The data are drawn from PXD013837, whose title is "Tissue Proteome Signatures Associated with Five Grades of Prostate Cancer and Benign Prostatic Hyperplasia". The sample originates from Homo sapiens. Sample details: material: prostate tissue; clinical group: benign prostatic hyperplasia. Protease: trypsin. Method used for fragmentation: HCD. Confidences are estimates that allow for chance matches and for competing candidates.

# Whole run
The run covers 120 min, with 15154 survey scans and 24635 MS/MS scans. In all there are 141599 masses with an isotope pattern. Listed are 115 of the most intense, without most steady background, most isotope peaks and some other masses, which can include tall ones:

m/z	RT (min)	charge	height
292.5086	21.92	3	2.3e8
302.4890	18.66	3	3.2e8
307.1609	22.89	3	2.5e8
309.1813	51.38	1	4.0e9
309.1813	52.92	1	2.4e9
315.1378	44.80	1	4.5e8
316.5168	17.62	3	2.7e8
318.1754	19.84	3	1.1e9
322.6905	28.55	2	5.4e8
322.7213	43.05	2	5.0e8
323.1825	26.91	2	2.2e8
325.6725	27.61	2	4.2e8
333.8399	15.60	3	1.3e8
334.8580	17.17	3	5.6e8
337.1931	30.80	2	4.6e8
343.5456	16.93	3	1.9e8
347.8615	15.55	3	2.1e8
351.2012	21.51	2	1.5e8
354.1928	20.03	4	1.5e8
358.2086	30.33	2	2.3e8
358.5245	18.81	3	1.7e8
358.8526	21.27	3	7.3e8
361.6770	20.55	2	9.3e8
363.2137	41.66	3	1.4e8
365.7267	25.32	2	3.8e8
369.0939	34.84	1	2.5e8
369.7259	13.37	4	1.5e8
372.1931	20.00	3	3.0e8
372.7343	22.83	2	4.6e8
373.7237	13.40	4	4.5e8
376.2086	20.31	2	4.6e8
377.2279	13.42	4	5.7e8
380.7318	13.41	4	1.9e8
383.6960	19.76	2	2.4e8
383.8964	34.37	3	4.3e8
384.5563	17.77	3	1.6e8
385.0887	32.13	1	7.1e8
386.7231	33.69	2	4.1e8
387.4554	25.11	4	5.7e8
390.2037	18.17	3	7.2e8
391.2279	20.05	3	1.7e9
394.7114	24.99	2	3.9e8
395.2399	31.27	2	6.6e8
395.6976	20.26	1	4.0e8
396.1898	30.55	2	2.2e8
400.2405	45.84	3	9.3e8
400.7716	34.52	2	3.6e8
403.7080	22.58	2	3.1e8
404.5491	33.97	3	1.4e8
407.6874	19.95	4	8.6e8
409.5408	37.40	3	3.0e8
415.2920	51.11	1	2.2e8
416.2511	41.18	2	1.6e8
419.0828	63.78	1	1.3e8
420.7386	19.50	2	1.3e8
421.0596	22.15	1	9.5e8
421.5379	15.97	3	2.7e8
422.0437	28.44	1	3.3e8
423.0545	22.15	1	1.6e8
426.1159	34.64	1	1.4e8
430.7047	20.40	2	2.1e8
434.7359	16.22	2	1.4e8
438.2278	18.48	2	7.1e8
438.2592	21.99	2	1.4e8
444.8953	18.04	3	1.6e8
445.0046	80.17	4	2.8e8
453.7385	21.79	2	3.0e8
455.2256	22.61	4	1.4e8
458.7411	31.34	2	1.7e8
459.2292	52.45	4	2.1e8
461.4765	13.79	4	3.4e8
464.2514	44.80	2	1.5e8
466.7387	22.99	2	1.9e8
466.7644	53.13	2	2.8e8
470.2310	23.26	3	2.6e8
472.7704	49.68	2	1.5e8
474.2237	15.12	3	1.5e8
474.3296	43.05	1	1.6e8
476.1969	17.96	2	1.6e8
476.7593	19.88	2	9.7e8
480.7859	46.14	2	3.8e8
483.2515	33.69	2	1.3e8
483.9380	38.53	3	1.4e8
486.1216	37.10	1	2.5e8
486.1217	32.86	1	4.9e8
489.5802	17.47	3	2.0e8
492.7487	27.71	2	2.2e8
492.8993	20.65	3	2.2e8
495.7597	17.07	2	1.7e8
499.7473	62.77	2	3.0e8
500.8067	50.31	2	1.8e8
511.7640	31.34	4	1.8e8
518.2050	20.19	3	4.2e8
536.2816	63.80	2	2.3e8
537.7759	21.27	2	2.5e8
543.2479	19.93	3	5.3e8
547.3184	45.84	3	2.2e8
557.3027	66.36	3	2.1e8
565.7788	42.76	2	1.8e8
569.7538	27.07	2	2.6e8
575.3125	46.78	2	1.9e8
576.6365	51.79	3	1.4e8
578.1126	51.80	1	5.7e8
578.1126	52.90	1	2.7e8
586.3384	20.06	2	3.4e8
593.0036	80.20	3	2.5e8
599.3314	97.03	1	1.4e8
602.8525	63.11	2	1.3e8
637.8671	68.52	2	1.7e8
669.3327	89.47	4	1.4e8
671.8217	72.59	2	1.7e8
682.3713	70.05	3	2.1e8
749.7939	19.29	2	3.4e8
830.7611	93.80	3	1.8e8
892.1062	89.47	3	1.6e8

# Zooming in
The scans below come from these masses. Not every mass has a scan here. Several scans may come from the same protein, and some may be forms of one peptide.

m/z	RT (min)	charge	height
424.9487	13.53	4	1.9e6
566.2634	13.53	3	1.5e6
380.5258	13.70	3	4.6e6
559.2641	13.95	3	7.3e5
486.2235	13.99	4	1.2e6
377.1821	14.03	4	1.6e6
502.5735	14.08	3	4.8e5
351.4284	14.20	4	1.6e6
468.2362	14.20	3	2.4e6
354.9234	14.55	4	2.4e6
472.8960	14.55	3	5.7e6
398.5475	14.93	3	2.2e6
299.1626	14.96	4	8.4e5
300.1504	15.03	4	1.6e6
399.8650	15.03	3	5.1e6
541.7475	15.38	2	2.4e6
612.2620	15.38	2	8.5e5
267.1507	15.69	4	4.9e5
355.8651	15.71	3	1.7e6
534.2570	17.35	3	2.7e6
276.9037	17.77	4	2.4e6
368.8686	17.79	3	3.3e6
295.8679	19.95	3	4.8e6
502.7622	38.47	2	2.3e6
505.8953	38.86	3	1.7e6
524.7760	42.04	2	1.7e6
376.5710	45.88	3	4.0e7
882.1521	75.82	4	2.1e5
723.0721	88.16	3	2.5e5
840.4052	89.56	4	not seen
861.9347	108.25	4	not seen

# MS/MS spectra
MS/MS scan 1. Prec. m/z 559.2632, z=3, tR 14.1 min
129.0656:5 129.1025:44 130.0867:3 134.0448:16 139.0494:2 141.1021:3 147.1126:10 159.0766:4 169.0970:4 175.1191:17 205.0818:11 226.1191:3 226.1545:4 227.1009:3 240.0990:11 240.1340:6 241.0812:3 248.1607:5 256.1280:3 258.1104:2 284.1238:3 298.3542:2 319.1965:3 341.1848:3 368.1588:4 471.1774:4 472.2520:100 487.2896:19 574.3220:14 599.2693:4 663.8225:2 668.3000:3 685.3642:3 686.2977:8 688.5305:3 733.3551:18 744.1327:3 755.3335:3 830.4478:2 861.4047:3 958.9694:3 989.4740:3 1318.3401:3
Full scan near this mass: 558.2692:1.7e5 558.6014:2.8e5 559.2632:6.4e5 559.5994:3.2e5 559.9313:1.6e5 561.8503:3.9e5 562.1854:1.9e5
Best match: KPEEDSSSNQSPAATK - confident
Peak annotations: 129.1025 (y1-H2O) | 130.0867 (y1-NH3) | 147.1126 (y1) | 169.0970 (b3-H2O++) | 226.1545 (b2) | 240.1340 (PAA internal) | 248.1607 (y2) | 256.1280 (SPA internal) | 319.1965 (y3) | 341.1848 (PAAT internal) | 487.2896 (y5) | 574.3220 (y6) | 599.2693 (b5) | 686.2977 (b6)

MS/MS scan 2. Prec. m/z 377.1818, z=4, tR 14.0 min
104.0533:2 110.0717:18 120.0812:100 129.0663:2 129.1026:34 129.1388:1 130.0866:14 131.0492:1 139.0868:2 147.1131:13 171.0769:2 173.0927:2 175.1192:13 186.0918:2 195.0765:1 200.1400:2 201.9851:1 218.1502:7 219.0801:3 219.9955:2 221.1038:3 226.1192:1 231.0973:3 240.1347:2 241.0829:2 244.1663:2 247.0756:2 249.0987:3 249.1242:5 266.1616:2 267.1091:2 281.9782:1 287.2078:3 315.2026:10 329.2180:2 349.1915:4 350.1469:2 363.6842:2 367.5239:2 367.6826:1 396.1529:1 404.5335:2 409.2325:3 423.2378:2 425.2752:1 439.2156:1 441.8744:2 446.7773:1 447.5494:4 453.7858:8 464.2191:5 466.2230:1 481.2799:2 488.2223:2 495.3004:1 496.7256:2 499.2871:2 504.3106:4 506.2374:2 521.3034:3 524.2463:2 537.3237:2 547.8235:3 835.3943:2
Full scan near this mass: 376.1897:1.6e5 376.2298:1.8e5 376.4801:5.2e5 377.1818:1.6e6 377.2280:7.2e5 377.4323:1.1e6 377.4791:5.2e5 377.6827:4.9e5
Best match: FEEHKNEKDMAK - confident
Peak annotations: 104.0533 (Imm-M) | 110.0717 (Imm-H) | 120.0812 (Imm-F) | 129.1026 (y1-H2O) | 130.0866 (y1-NH3) | 147.1131 (y1) | 200.1400 (y2-H2O) | 218.1502 (y2) | 219.0801 (DM-CO internal) | 247.0756 (DM internal) | 249.0987 (EH-H2O internal) | 249.1242 (a2) | 266.1616 (HK internal) | 267.1091 (EH internal) | 349.1915 (y3) | 367.5239 (y9+++) | 396.1529 (EEH internal) | 464.2191 (y4) | 524.2463 (EEHK internal) | 835.3943 (y7)

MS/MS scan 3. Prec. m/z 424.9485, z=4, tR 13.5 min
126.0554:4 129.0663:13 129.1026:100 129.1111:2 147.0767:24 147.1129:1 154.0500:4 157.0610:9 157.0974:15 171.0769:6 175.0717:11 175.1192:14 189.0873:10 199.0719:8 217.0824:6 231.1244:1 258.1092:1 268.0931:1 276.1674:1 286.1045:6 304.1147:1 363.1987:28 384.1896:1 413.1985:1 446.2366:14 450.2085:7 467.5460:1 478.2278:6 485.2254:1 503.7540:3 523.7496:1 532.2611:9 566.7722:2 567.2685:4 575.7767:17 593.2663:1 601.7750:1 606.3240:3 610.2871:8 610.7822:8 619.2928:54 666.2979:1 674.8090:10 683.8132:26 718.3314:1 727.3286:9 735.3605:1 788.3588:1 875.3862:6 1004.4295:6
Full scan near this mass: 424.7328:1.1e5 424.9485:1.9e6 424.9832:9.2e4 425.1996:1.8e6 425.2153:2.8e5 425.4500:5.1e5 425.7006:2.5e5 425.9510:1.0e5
Best match: GVSSESSGDREKDSTR - confident
Peak annotations: 129.1026 (a2) | 147.0767 (SS-CO internal) | 157.0610 (SS-H2O internal) | 157.0974 (b2) | 171.0769 (ST-H2O internal) | 175.0717 (SS internal) | 175.1192 (y1) | 189.0873 (ST internal) | 199.0719 (SE-H2O internal) | 217.0824 (SE internal) | 276.1674 (y2) | 286.1045 (SSE-H2O internal) | 304.1147 (SSE internal) | 363.1987 (y3) | 384.1896 (y10+++) | 413.1985 (y11+++) | 446.2366 (y7++) | 478.2278 (y4) | 485.2254 (y13+++) | 503.7540 (y8++) | 523.7496 (y9-NH3++) | 532.2611 (y9++) | 566.7722 (y10-H2O++) | 567.2685 (y10-NH3++) | 575.7767 (y10++) | 601.7750 (b12-NH3++) | 606.3240 (y5) | 610.2871 (b12++) | 610.7822 (y11-NH3++) | 619.2928 (y11++) | 674.8090 (y12-H2O++) | 683.8132 (y12++) | 718.3314 (y6-NH3) | 727.3286 (y13++) | 735.3605 (y6)

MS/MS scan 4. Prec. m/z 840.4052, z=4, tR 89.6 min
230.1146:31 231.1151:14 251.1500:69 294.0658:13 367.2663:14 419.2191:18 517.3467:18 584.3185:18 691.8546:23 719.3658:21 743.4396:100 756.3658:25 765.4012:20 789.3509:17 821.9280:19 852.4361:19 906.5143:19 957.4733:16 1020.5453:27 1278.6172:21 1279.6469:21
Best match: HLWKPAVEAYGEFLC(cam)MFEENYPETLKR with an M+1 precursor - possible
Peak annotations: 251.1500 (b2) | 419.2191 (b3-H2O) | 517.3467 (y4) | 743.4396 (y6) | 756.3658 (b13-NH3++) | 906.5143 (y7) | 1020.5453 (y8) | 1278.6172 (y10)

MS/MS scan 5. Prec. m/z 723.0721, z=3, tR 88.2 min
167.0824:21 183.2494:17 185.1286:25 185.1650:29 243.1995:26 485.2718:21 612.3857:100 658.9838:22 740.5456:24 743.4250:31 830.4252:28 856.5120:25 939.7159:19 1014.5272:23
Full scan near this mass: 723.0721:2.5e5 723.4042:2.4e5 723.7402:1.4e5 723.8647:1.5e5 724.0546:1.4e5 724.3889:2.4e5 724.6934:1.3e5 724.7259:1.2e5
Best match: FVHFIDAPSLALIMPIVQR - possible
Peak annotations: 185.1286 (LA internal) | 612.3857 (y5) | 743.4250 (y6) | 830.4252 (b7) | 856.5120 (y7)

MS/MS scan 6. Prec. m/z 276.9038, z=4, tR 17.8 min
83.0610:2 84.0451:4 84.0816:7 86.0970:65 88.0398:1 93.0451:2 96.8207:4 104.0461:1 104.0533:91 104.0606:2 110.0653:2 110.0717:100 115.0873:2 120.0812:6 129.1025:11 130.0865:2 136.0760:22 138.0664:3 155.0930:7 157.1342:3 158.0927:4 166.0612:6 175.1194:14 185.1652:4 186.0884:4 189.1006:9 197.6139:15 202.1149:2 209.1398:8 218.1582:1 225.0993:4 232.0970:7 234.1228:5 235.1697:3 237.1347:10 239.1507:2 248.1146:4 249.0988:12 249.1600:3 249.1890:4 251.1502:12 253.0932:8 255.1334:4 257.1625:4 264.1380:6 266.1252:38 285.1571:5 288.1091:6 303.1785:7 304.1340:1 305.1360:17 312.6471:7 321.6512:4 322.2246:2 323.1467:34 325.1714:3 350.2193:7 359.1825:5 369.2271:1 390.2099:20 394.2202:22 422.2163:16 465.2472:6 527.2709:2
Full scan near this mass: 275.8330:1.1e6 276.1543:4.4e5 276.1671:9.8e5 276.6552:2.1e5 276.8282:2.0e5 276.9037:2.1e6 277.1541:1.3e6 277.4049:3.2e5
Best match: IHVIDHSGAR - confident
Peak annotations: 86.0970 (Imm-L/I) | 88.0398 (Imm-D) | 110.0717 (Imm-H) | 158.0927 (y1-NH3) | 175.1194 (y1) | 251.1502 (b2) | 255.1334 (y5-H2O++) | 264.1380 (y5++) | 303.1785 (y3) | 312.6471 (y6-H2O++) | 321.6512 (y6++) | 322.2246 (a3) | 350.2193 (b3) | 390.2099 (y4) | 465.2472 (HVID internal) | 527.2709 (y5)

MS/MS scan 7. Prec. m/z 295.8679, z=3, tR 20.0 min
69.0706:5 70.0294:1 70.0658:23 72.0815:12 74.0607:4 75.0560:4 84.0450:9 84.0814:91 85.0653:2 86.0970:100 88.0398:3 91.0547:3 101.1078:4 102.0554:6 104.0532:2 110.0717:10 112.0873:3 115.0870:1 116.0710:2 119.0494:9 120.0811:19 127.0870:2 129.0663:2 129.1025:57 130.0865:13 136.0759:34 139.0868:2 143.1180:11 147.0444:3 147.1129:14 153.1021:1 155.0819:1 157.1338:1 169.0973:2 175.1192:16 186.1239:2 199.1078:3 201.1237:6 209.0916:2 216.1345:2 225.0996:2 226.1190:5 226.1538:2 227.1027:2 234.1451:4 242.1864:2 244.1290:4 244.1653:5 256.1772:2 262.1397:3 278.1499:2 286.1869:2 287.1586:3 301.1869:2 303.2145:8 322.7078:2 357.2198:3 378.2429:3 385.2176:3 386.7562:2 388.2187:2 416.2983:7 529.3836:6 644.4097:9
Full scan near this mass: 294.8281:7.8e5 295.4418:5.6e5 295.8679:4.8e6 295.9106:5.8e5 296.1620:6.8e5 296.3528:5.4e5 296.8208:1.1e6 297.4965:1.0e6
Best match: IKDLLRK - possible; else LKDILRK - possible; else LKDIIKR - unlikely
Peak annotations (best match): 74.0607 (y1++) | 84.0814 (Imm-K-NH3) | 86.0970 (Imm-L/I) | 88.0398 (Imm-D) | 101.1078 (Imm-K) | 112.0873 (Imm-R-NH3) | 129.1025 (y1-H2O) | 130.0865 (y1-NH3) | 147.1129 (y1) | 242.1864 (b2) | 286.1869 (y2-NH3) | 303.2145 (y2) | 322.7078 (y5++) | 378.2429 (y6-NH3++) | 386.7562 (y6++) | 416.2983 (y3) | 529.3836 (y4) | 644.4097 (y5)

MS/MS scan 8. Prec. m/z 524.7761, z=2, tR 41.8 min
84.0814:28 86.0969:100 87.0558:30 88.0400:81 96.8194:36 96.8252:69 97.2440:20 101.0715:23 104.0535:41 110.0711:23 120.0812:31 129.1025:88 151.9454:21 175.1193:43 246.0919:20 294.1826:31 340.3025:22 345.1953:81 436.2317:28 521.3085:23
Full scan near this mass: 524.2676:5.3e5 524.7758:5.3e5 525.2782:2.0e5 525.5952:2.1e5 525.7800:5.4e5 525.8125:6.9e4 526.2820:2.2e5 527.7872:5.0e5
Best match: no confident match

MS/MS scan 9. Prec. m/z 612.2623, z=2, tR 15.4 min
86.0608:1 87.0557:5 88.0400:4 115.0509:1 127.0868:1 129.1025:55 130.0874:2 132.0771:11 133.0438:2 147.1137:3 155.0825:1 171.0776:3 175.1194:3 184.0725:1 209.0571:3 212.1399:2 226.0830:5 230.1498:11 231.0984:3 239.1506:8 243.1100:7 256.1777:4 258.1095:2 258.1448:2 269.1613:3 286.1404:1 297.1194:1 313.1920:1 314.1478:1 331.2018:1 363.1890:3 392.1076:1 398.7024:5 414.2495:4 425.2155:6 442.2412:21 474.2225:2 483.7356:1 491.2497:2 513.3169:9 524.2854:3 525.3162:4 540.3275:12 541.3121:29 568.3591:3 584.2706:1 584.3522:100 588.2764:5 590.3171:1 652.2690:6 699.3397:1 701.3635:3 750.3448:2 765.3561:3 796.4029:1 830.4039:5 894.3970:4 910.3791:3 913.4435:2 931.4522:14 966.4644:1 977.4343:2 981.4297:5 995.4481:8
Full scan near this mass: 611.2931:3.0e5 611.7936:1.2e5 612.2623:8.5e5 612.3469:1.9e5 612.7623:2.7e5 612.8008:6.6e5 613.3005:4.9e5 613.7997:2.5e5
Best match: NQAC(cam)C(cam)VQSEK - probable
Peak annotations: 87.0557 (a1) | 129.1025 (y1-H2O) | 130.0874 (y1-NH3) | 133.0438 (Imm-C(cam)) | 147.1137 (y1) | 226.0830 (b2-NH3) | 243.1100 (b2) | 258.1448 (y2-H2O) | 297.1194 (b3-NH3) | 314.1478 (b3) | 363.1890 (y3) | 474.2225 (y4-NH3) | 491.2497 (y4) | 590.3171 (y5) | 750.3448 (y6) | 910.3791 (y7)

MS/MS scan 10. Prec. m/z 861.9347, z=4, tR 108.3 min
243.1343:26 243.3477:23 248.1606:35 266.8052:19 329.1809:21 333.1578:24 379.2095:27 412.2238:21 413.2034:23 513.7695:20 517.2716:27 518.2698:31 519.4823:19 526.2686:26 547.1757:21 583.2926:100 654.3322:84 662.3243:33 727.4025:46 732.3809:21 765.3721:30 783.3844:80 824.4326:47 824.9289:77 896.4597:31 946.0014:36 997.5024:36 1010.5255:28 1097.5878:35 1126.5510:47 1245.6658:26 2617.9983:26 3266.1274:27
Best match: AKLDN(deam)NKELAFFANALEEVSIETIEAGFMTK - possible; else AKLDNN(deam)KELAFFANALEEVSIETIEAGFMTK - unlikely
Peak annotations (best match): 243.1343 (EL internal) | 248.1606 (y2) | 333.1578 (FAN internal) | 379.2095 (y3) | 526.2686 (y4) | 583.2926 (y5) | 654.3322 (y6) | 732.3809 (b13++) | 765.3721 (y7-H2O) | 783.3844 (y7) | 824.9289 (b15++) | 896.4597 (y8) | 946.0014 (b17++) | 997.5024 (y9) | 1010.5255 (b9-NH3) | 1126.5510 (y10) | 1245.6658 (b11)

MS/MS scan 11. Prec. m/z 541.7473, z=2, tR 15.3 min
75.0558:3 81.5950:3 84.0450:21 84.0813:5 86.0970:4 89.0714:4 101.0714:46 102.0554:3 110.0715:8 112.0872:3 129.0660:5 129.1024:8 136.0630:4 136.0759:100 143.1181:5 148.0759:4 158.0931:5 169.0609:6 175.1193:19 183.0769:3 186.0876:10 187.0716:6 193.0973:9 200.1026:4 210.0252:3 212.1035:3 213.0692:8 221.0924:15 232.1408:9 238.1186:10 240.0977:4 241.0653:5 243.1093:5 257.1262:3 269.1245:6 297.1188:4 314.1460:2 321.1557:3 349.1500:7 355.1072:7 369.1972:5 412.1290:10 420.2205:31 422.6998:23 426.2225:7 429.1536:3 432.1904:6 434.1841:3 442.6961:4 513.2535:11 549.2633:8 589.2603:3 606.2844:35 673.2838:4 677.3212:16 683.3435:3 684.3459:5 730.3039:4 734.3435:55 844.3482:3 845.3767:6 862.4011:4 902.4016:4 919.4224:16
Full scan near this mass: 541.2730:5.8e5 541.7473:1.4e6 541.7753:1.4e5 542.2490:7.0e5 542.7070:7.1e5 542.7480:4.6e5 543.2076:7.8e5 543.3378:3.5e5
Best match: YGQGAGEGSTR - confident
Peak annotations: 84.0450 (Imm-E-H2O) | 101.0714 (Imm-Q) | 102.0554 (Imm-E) | 112.0872 (Imm-R-NH3) | 129.0660 (GA internal) | 136.0759 (Imm-Y) | 158.0931 (y1-NH3) | 169.0609 (GE-H2O internal) | 175.1193 (y1) | 186.0876 (GQ internal) | 187.0716 (GE internal) | 193.0973 (a2) | 221.0924 (b2) | 243.1093 (GQG internal) | 257.1262 (QGA internal) | 314.1460 (GQGA internal) | 321.1557 (a3) | 349.1500 (b3) | 420.2205 (y4) | 422.6998 (y9-H2O++) | 549.2633 (y5) | 589.2603 (y6-NH3) | 606.2844 (y6) | 677.3212 (y7) | 734.3435 (y8) | 845.3767 (y9-NH3) | 862.4011 (y9) | 902.4016 (y10-NH3) | 919.4224 (y10)

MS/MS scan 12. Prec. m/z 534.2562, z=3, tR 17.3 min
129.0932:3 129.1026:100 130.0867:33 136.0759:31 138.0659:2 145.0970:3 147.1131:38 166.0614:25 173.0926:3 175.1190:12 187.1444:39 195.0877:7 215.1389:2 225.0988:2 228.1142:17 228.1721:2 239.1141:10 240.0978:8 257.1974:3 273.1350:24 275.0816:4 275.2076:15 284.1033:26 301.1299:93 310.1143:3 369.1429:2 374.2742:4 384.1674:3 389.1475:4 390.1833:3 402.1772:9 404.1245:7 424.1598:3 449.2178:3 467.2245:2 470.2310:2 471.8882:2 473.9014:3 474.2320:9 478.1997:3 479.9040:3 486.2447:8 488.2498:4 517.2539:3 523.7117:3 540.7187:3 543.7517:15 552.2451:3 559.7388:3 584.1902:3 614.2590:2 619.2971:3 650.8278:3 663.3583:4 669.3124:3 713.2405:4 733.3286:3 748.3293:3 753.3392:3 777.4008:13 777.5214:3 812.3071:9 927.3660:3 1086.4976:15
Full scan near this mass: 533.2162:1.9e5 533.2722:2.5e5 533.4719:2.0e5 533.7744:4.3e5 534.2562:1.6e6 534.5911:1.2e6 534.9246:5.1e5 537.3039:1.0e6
Best match: no confident match

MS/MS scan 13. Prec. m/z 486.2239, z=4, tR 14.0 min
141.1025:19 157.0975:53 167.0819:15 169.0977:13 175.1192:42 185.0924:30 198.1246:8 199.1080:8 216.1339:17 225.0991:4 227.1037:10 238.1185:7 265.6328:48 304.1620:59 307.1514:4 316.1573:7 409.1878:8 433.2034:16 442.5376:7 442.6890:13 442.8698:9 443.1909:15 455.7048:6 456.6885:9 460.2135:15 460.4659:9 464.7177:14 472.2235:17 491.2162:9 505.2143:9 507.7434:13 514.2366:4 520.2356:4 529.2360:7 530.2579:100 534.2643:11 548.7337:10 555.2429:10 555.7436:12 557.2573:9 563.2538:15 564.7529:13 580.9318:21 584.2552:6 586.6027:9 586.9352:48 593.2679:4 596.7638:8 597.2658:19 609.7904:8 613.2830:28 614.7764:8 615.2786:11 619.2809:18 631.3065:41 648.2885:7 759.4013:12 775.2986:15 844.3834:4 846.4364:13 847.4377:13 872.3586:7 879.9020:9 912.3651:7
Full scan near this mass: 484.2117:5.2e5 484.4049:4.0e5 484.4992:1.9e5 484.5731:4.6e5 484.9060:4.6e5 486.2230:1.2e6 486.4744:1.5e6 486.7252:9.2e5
Best match: SPAEC(cam)REEHSKTPEER - confident
Peak annotations: 141.1025 (PA-CO internal) | 157.0975 (a2) | 167.0819 (b2-H2O) | 169.0977 (PA internal) | 175.1192 (y1) | 185.0924 (b2) | 198.1246 (SK-H2O internal) | 199.1080 (TP internal) | 216.1339 (SK internal) | 225.0991 (HS internal) | 227.1037 (PE internal) | 238.1185 (b3-H2O) | 265.6328 (y4++) | 304.1620 (y2) | 307.1514 (y5-H2O++) | 316.1573 (y5++) | 433.2034 (y3) | 530.2579 (y4) | 548.7337 (b9++) | 586.6027 (y14+++) | 631.3065 (y5) | 759.4013 (y6) | 846.4364 (y7) | 847.4377 (y7 M+1)

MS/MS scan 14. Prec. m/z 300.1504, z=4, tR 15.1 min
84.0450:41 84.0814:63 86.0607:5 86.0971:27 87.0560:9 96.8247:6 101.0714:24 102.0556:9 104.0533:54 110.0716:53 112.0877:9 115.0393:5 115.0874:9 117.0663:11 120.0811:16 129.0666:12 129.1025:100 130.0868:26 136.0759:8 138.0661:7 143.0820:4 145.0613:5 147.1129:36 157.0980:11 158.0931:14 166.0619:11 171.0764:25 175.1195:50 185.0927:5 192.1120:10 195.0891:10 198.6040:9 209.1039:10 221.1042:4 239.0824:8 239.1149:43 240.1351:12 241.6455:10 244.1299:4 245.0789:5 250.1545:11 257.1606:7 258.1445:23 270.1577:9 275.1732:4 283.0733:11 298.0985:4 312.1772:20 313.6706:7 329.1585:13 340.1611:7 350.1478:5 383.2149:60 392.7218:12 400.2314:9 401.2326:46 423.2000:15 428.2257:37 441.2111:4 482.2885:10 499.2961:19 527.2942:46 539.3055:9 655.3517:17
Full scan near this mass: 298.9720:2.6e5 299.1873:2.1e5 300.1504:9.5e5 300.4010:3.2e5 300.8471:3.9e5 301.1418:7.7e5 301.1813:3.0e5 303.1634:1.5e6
Best match: THTTMSGVAHR - confident
Peak annotations: 104.0533 (Imm-M) | 110.0716 (Imm-H) | 112.0877 (Imm-R-NH3) | 158.0931 (y1-NH3) | 175.1195 (y1) | 192.1120 (y3++) | 221.1042 (b4++) | 239.1149 (b2) | 241.6455 (y4++) | 244.1299 (SGV internal) | 270.1577 (y5++) | 312.1772 (y2) | 313.6706 (y6++) | 340.1611 (b3) | 383.2149 (y3) | 423.2000 (b4-H2O) | 441.2111 (b4) | 482.2885 (y4) | 539.3055 (y5)

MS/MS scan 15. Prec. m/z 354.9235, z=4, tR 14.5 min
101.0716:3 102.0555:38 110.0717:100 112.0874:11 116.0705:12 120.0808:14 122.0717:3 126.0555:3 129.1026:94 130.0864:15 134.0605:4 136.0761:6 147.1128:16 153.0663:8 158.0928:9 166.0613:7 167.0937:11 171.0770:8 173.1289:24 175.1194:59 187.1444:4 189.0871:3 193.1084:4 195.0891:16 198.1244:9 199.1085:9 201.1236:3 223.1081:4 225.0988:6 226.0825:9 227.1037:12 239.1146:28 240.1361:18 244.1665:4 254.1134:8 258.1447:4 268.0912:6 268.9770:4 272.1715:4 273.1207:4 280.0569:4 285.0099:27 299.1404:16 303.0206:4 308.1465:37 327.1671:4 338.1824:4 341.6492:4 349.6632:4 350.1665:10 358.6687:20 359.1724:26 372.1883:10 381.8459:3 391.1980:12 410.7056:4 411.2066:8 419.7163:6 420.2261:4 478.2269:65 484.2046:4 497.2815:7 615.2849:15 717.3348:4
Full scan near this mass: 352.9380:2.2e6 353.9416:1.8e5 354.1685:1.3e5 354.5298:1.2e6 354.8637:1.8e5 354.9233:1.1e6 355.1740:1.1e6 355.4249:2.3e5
Best match: KENESLTHSTDR - confident
Peak annotations: 102.0555 (Imm-E) | 110.0717 (Imm-H) | 112.0874 (Imm-R-NH3) | 158.0928 (y1-NH3) | 171.0770 (ST-H2O internal) | 173.1289 (SL-CO internal) | 175.1194 (y1) | 189.0871 (ST internal) | 201.1236 (SL internal) | 225.0988 (HS internal) | 239.1146 (TH internal) | 240.1361 (b2-H2O) | 258.1447 (b2) | 273.1207 (y2-NH3) | 299.1404 (y5-H2O++) | 308.1465 (y5++) | 349.6632 (y6-H2O++) | 358.6687 (y6++) | 372.1883 (b3) | 391.1980 (y3) | 478.2269 (y4) | 484.2046 (b4-NH3) | 615.2849 (y5)

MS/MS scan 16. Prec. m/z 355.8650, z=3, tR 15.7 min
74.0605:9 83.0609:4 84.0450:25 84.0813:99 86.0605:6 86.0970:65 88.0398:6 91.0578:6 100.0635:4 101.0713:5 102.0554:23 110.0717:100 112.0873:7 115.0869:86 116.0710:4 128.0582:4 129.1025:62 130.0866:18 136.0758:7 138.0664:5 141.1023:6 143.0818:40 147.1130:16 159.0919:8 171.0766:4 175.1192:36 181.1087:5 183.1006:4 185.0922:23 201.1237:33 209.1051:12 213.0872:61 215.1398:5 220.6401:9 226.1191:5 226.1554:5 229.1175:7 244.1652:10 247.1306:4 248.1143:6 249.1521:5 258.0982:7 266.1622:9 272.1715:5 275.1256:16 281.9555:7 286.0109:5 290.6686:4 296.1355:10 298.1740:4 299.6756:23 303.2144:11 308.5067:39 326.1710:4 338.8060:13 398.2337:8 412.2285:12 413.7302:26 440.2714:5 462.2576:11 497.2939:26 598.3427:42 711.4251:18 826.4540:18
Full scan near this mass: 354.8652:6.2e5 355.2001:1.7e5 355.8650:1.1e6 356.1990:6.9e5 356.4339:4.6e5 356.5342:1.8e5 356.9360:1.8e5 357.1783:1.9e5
Best match: AAPDITGHKR - confident
Peak annotations: 74.0605 (Imm-T) | 84.0813 (Imm-K-NH3) | 86.0970 (Imm-L/I) | 88.0398 (Imm-D) | 110.0717 (Imm-H) | 112.0873 (Imm-R-NH3) | 115.0869 (a2) | 143.0818 (b2) | 175.1192 (y1) | 185.0922 (PD-CO internal) | 201.1237 (DI-CO internal) | 213.0872 (PD internal) | 215.1398 (IT internal) | 220.6401 (y3++) | 229.1175 (DI internal) | 249.1521 (y4++) | 266.1622 (HK internal) | 290.6686 (y5-H2O++) | 296.1355 (TGH internal) | 299.6756 (y5++) | 303.2144 (y2) | 308.5067 (y8+++) | 326.1710 (PDI internal) | 413.7302 (y7++) | 440.2714 (y3) | 462.2576 (y8++) | 497.2939 (y4) | 598.3427 (y5) | 711.4251 (y6) | 826.4540 (y7)

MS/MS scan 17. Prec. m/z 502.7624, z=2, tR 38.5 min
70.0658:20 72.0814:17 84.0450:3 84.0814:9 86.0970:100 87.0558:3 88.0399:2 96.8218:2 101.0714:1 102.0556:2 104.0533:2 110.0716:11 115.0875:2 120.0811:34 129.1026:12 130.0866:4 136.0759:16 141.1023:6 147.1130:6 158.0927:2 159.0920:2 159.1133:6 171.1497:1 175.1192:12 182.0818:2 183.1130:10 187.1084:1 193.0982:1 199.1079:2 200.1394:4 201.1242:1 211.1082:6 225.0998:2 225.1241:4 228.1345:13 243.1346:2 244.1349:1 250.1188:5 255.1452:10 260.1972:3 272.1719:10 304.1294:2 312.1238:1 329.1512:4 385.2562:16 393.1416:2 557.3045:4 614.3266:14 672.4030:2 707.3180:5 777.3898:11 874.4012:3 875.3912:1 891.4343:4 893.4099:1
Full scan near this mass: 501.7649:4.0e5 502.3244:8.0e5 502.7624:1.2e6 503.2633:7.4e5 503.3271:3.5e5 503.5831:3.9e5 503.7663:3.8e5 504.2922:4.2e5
Best match: INYGGDIPR - confident
Peak annotations: 70.0658 (Imm-P) | 86.0970 (Imm-L/I) | 87.0558 (Imm-N) | 88.0399 (Imm-D) | 136.0759 (Imm-Y) | 158.0927 (y1-NH3) | 175.1192 (y1) | 200.1394 (a2) | 211.1082 (b2-NH3) | 228.1345 (b2) | 255.1452 (y2-NH3) | 272.1719 (y2) | 385.2562 (y3) | 393.1416 (YGGD internal) | 557.3045 (y5) | 614.3266 (y6) | 777.3898 (y7) | 874.4012 (y8-NH3) | 891.4343 (y8)

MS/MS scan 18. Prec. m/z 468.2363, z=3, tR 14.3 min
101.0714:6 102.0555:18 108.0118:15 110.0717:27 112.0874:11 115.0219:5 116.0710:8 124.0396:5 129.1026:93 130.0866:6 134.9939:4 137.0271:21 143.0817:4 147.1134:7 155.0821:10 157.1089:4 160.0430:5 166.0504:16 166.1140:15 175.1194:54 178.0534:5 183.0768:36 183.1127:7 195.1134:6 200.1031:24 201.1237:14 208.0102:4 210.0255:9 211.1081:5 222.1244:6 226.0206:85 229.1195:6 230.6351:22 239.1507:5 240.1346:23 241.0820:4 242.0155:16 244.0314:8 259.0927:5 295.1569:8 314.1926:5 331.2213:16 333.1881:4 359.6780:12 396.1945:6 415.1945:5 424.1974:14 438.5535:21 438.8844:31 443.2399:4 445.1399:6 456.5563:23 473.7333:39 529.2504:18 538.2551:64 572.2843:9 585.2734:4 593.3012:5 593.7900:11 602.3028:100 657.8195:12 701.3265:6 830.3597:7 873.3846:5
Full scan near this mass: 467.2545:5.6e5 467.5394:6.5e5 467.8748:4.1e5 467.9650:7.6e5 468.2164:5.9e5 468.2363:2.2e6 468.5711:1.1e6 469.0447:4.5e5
Best match: AQKEVEEEERR - confident
Peak annotations: 101.0714 (Imm-Q) | 102.0555 (Imm-E) | 112.0874 (Imm-R-NH3) | 157.1089 (y1-H2O) | 166.1140 (y2++) | 175.1194 (y1) | 183.0768 (b2-NH3) | 200.1031 (b2) | 201.1237 (EV-CO internal) | 211.1081 (EV-H2O internal) | 222.1244 (y3-NH3++) | 229.1195 (EV internal) | 230.6351 (y3++) | 241.0820 (EE-H2O internal) | 259.0927 (EE internal) | 295.1569 (y4++) | 314.1926 (y2-NH3) | 331.2213 (y2) | 359.6780 (y5++) | 415.1945 (y6-H2O++) | 424.1974 (y6++) | 443.2399 (y3-NH3) | 473.7333 (y7++) | 529.2504 (y8-H2O++) | 538.2551 (y8++) | 572.2843 (y4-NH3) | 593.3012 (y9-H2O++) | 593.7900 (y9-NH3++) | 602.3028 (y9++) | 657.8195 (y10-NH3++) | 701.3265 (y5-NH3) | 830.3597 (y6-NH3)

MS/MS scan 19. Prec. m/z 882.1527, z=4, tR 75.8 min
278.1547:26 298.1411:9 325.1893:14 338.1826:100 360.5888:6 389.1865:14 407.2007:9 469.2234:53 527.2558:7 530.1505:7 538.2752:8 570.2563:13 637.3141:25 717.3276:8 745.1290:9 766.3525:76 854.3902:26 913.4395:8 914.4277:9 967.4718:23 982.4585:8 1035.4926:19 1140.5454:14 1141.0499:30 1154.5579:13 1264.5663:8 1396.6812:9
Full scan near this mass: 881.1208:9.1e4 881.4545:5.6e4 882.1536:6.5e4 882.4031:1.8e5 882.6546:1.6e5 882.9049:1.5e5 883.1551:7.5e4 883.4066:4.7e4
Best match: SHIMPAEFSSC(cam)PLNSDEEVNKWLHFYEMK - probable
Peak annotations: 278.1547 (y2) | 298.1411 (PAE internal) | 325.1893 (PLN internal) | 338.1826 (b3) | 389.1865 (y3-H2O) | 407.2007 (y3) | 469.2234 (b4) | 570.2563 (y4) | 637.3141 (b6) | 717.3276 (y5) | 766.3525 (b7) | 854.3902 (y6) | 913.4395 (b8) | 967.4718 (y7) | 982.4585 (b9-H2O)

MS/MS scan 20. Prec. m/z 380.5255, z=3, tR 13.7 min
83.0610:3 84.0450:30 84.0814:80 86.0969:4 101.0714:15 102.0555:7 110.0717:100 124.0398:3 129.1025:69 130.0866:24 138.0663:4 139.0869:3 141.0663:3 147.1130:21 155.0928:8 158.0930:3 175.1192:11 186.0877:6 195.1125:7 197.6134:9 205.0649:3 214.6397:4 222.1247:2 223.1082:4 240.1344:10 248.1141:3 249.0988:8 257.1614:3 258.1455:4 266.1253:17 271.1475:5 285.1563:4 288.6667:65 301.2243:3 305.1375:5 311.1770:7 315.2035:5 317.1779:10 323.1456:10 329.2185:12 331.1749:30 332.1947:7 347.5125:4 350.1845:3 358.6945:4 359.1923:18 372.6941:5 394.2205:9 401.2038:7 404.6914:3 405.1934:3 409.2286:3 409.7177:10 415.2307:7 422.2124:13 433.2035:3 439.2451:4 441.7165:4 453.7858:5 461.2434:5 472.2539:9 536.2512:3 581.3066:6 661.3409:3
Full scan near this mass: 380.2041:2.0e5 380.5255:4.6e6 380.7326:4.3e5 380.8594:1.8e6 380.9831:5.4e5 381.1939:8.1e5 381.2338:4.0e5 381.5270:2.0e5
Best match: (pyro)-QRAGGEPWGAK - probable
Peak annotations: 84.0450 (a1) | 84.0814 (Imm-K-NH3) | 101.0714 (Imm-Q) | 102.0555 (Imm-E) | 129.1025 (y1-H2O) | 130.0866 (y1-NH3) | 147.1130 (y1) | 257.1614 (y3-H2O) | 258.1455 (y3-NH3) | 271.1475 (y5-NH3++) | 311.1770 (a3) | 372.6941 (y7++) | 401.2038 (y8++) | 433.2035 (b8++) | 461.2434 (y4)

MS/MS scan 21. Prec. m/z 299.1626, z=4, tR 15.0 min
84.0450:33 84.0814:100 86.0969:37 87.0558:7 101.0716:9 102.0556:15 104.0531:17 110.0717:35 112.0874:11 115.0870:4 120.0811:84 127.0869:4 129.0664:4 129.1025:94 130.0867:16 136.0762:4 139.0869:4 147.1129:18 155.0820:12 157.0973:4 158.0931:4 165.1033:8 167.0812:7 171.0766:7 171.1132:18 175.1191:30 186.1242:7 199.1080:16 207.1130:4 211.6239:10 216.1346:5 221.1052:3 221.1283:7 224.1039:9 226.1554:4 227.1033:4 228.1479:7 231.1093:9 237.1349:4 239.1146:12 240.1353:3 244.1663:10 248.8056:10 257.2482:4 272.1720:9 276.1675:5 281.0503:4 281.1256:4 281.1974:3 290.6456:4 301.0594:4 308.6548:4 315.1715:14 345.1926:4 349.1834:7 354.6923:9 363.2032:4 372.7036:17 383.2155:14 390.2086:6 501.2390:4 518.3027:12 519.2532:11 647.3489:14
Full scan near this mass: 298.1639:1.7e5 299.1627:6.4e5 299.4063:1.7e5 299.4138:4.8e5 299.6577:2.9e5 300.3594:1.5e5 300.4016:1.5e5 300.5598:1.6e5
Best match: SKFSPENTRK - confident
Peak annotations: 84.0450 (Imm-E-H2O) | 84.0814 (Imm-K-NH3) | 87.0558 (Imm-N) | 102.0556 (Imm-E) | 112.0874 (Imm-R-NH3) | 120.0811 (Imm-F) | 129.1025 (y1-H2O) | 130.0867 (y1-NH3) | 147.1129 (y1) | 199.1080 (b2-NH3) | 216.1346 (b2) | 248.8056 (y6+++) | 315.1715 (y5-H2O++) | 345.1926 (b3-H2O) | 363.2032 (b3) | 372.7036 (y6++) | 501.2390 (ENTR internal) | 518.3027 (y4) | 647.3489 (y5)

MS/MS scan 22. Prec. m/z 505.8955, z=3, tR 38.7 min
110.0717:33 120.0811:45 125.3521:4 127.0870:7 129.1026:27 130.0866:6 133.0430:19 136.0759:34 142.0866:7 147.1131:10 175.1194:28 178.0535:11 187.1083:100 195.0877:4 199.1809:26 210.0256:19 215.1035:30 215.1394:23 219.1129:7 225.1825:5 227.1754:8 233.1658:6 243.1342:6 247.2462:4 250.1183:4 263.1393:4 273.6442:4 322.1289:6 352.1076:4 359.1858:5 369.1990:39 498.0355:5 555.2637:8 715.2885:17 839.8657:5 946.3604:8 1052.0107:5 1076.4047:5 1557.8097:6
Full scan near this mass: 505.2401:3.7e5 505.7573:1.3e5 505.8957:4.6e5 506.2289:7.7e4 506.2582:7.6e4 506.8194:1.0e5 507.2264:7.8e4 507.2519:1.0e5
Best match: unidentified

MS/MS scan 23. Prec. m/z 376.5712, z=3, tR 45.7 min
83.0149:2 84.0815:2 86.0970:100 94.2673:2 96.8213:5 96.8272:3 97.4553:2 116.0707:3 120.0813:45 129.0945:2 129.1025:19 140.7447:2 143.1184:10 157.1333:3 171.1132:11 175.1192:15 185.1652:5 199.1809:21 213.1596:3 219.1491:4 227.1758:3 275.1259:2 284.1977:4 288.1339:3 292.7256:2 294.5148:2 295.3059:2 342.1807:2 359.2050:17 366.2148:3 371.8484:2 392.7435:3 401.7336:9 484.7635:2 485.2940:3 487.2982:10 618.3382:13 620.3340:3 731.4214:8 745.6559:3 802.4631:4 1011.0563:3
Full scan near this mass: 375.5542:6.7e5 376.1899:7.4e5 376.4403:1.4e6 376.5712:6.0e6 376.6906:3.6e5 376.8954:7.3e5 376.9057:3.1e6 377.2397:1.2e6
Best match: LIVALMKPSR - confident
Peak annotations: 84.0815 (Imm-K-NH3) | 86.0970 (Imm-L/I) | 143.1184 (VA-CO internal) | 171.1132 (VA internal) | 175.1192 (y1) | 185.1652 (IV-CO internal) | 199.1809 (a2) | 213.1596 (IV internal) | 227.1758 (b2) | 284.1977 (IVA internal) | 342.1807 (y3-NH3) | 359.2050 (y3) | 366.2148 (y6++) | 401.7336 (y7++) | 487.2982 (y4) | 618.3382 (y5) | 731.4214 (y6) | 802.4631 (y7)

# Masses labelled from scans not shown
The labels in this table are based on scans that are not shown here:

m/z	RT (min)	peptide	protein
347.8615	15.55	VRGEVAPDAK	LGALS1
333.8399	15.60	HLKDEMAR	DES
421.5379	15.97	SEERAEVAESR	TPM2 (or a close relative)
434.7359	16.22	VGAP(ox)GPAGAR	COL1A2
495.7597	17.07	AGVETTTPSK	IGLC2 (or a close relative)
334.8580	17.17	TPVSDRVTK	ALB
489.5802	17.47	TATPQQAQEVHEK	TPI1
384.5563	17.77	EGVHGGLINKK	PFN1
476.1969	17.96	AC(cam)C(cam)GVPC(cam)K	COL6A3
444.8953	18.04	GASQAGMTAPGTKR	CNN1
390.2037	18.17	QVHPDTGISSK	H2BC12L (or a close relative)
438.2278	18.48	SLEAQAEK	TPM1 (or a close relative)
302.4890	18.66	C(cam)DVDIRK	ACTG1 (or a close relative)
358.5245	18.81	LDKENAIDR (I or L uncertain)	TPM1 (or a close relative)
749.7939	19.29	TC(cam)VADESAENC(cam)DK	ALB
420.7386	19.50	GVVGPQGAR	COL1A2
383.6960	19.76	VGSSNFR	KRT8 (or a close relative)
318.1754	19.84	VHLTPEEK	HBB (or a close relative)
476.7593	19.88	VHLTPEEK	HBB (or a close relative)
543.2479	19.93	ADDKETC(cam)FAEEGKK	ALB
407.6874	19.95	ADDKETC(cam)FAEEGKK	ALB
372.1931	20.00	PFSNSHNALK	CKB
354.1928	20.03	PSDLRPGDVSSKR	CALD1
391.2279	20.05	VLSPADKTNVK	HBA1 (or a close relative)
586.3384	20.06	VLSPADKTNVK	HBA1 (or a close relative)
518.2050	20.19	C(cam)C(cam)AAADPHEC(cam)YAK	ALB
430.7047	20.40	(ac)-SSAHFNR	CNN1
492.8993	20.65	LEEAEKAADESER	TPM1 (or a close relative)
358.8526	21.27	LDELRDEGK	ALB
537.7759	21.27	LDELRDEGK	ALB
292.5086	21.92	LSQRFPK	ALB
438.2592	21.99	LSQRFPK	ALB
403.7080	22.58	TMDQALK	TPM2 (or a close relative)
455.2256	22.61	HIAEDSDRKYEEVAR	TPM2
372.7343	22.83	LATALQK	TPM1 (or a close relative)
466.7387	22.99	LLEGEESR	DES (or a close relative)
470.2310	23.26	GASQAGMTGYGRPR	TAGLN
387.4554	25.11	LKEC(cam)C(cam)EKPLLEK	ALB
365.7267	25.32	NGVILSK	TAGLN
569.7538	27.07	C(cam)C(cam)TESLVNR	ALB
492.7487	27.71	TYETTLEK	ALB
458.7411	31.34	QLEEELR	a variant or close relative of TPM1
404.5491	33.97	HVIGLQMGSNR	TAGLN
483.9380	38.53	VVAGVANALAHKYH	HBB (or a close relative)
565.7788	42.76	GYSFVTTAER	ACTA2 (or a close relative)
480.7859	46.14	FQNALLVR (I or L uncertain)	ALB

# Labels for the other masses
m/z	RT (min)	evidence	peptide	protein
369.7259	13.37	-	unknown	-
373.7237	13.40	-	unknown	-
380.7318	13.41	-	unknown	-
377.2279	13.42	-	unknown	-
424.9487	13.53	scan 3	GVSSESSGDREKDSTR	SF3B2
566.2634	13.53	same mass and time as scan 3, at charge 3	GVSSESSGDREKDSTR	SF3B2
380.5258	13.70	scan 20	(pyro)-QRAGGEPWGAK	CCAR2
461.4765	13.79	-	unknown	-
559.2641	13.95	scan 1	KPEEDSSSNQSPAATK	RTN1
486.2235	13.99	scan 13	SPAEC(cam)REEHSKTPEER	TNKS1BP1
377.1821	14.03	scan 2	FEEHKNEKDMAK	NDUFB9
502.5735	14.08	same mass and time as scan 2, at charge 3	FEEHKNEKDMAK	NDUFB9
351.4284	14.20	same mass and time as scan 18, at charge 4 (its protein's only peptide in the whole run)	AQKEVEEEERR	LIMCH1 (rests on one peptide)
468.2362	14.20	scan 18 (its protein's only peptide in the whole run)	AQKEVEEEERR	LIMCH1 (rests on one peptide)
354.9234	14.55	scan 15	KENESLTHSTDR	PALLD
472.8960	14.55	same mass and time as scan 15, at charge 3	KENESLTHSTDR	PALLD
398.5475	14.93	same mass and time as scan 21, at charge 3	SKFSPENTRK	SERPINC1
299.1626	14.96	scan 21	SKFSPENTRK	SERPINC1
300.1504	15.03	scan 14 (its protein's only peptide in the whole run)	THTTMSGVAHR	PCCB (rests on one peptide)
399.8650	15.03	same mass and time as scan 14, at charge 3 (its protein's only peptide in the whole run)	THTTMSGVAHR	PCCB (rests on one peptide)
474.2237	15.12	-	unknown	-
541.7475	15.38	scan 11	YGQGAGEGSTR	TNKS1BP1
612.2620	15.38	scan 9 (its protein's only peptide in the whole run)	NQAC(cam)C(cam)VQSEK	H6PD (rests on one peptide)
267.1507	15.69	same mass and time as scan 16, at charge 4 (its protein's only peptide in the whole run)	AAPDITGHKR	NPTN (rests on one peptide)
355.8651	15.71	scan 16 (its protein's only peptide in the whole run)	AAPDITGHKR	NPTN (rests on one peptide)
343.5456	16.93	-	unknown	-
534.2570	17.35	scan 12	unknown	-
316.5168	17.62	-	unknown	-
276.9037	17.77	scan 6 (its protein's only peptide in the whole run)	IHVIDHSGAR	TBCB (rests on one peptide)
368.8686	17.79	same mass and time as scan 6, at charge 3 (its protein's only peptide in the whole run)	IHVIDHSGAR	TBCB (rests on one peptide)
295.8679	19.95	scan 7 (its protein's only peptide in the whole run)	IKDLLRK (I or L uncertain)	PHKA2 (or a close relative) (rests on one peptide)
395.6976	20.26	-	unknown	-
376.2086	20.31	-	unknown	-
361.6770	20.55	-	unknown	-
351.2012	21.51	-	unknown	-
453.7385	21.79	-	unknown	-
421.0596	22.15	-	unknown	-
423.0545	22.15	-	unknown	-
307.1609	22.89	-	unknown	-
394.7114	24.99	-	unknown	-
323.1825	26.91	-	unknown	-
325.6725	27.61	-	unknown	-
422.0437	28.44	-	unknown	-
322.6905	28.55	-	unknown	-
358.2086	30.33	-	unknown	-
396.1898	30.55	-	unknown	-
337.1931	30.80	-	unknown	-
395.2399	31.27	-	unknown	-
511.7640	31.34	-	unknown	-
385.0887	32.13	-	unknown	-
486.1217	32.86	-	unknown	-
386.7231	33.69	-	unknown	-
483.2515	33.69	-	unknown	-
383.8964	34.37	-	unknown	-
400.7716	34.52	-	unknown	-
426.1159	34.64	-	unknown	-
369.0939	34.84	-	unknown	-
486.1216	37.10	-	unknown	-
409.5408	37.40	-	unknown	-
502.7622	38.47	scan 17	INYGGDIPR	SEC14L2
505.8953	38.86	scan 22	unknown	-
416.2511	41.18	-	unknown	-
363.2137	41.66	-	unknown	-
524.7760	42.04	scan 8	unknown	-
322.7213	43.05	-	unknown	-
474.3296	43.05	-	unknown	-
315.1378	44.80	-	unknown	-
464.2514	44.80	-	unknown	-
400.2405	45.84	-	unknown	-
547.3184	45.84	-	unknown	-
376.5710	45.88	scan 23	LIVALMKPSR	ANXA5
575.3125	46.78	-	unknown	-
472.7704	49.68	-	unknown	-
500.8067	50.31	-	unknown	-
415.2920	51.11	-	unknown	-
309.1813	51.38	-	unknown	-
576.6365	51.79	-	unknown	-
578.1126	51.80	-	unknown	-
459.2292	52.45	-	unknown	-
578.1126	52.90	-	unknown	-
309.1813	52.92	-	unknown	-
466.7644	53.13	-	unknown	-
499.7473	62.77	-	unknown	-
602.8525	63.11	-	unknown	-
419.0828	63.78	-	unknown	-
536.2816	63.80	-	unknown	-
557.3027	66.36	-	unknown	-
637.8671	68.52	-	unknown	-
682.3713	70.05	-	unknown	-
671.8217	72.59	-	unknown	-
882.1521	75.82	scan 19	SHIMPAEFSSC(cam)PLNSDEEVNKWLHFYEMK	C11orf54
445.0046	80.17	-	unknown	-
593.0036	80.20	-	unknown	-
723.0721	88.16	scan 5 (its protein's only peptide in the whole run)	FVHFIDAPSLALIMPIVQR (uncertain)	GCN1, if the peptide is right (rests on one peptide)
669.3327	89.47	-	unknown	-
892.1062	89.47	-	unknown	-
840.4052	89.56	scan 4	HLWKPAVEAYGEFLC(cam)MFEENYPETLKR with an M+1 precursor (uncertain)	SEC14L2, if the peptide is right
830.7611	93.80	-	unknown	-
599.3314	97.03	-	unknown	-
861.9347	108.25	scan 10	AKLDN(deam)NKELAFFANALEEVSIETIEAGFMTK (only a guess)	IDH1, if the peptide is right

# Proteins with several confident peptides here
- Scans 11 and 13: 2 peptides of 182 kDa tankyrase-1-binding protein (TNKS1BP1, Q9C0C2). These scans cover residues 228-243 and 778-788 of its 1729 residues.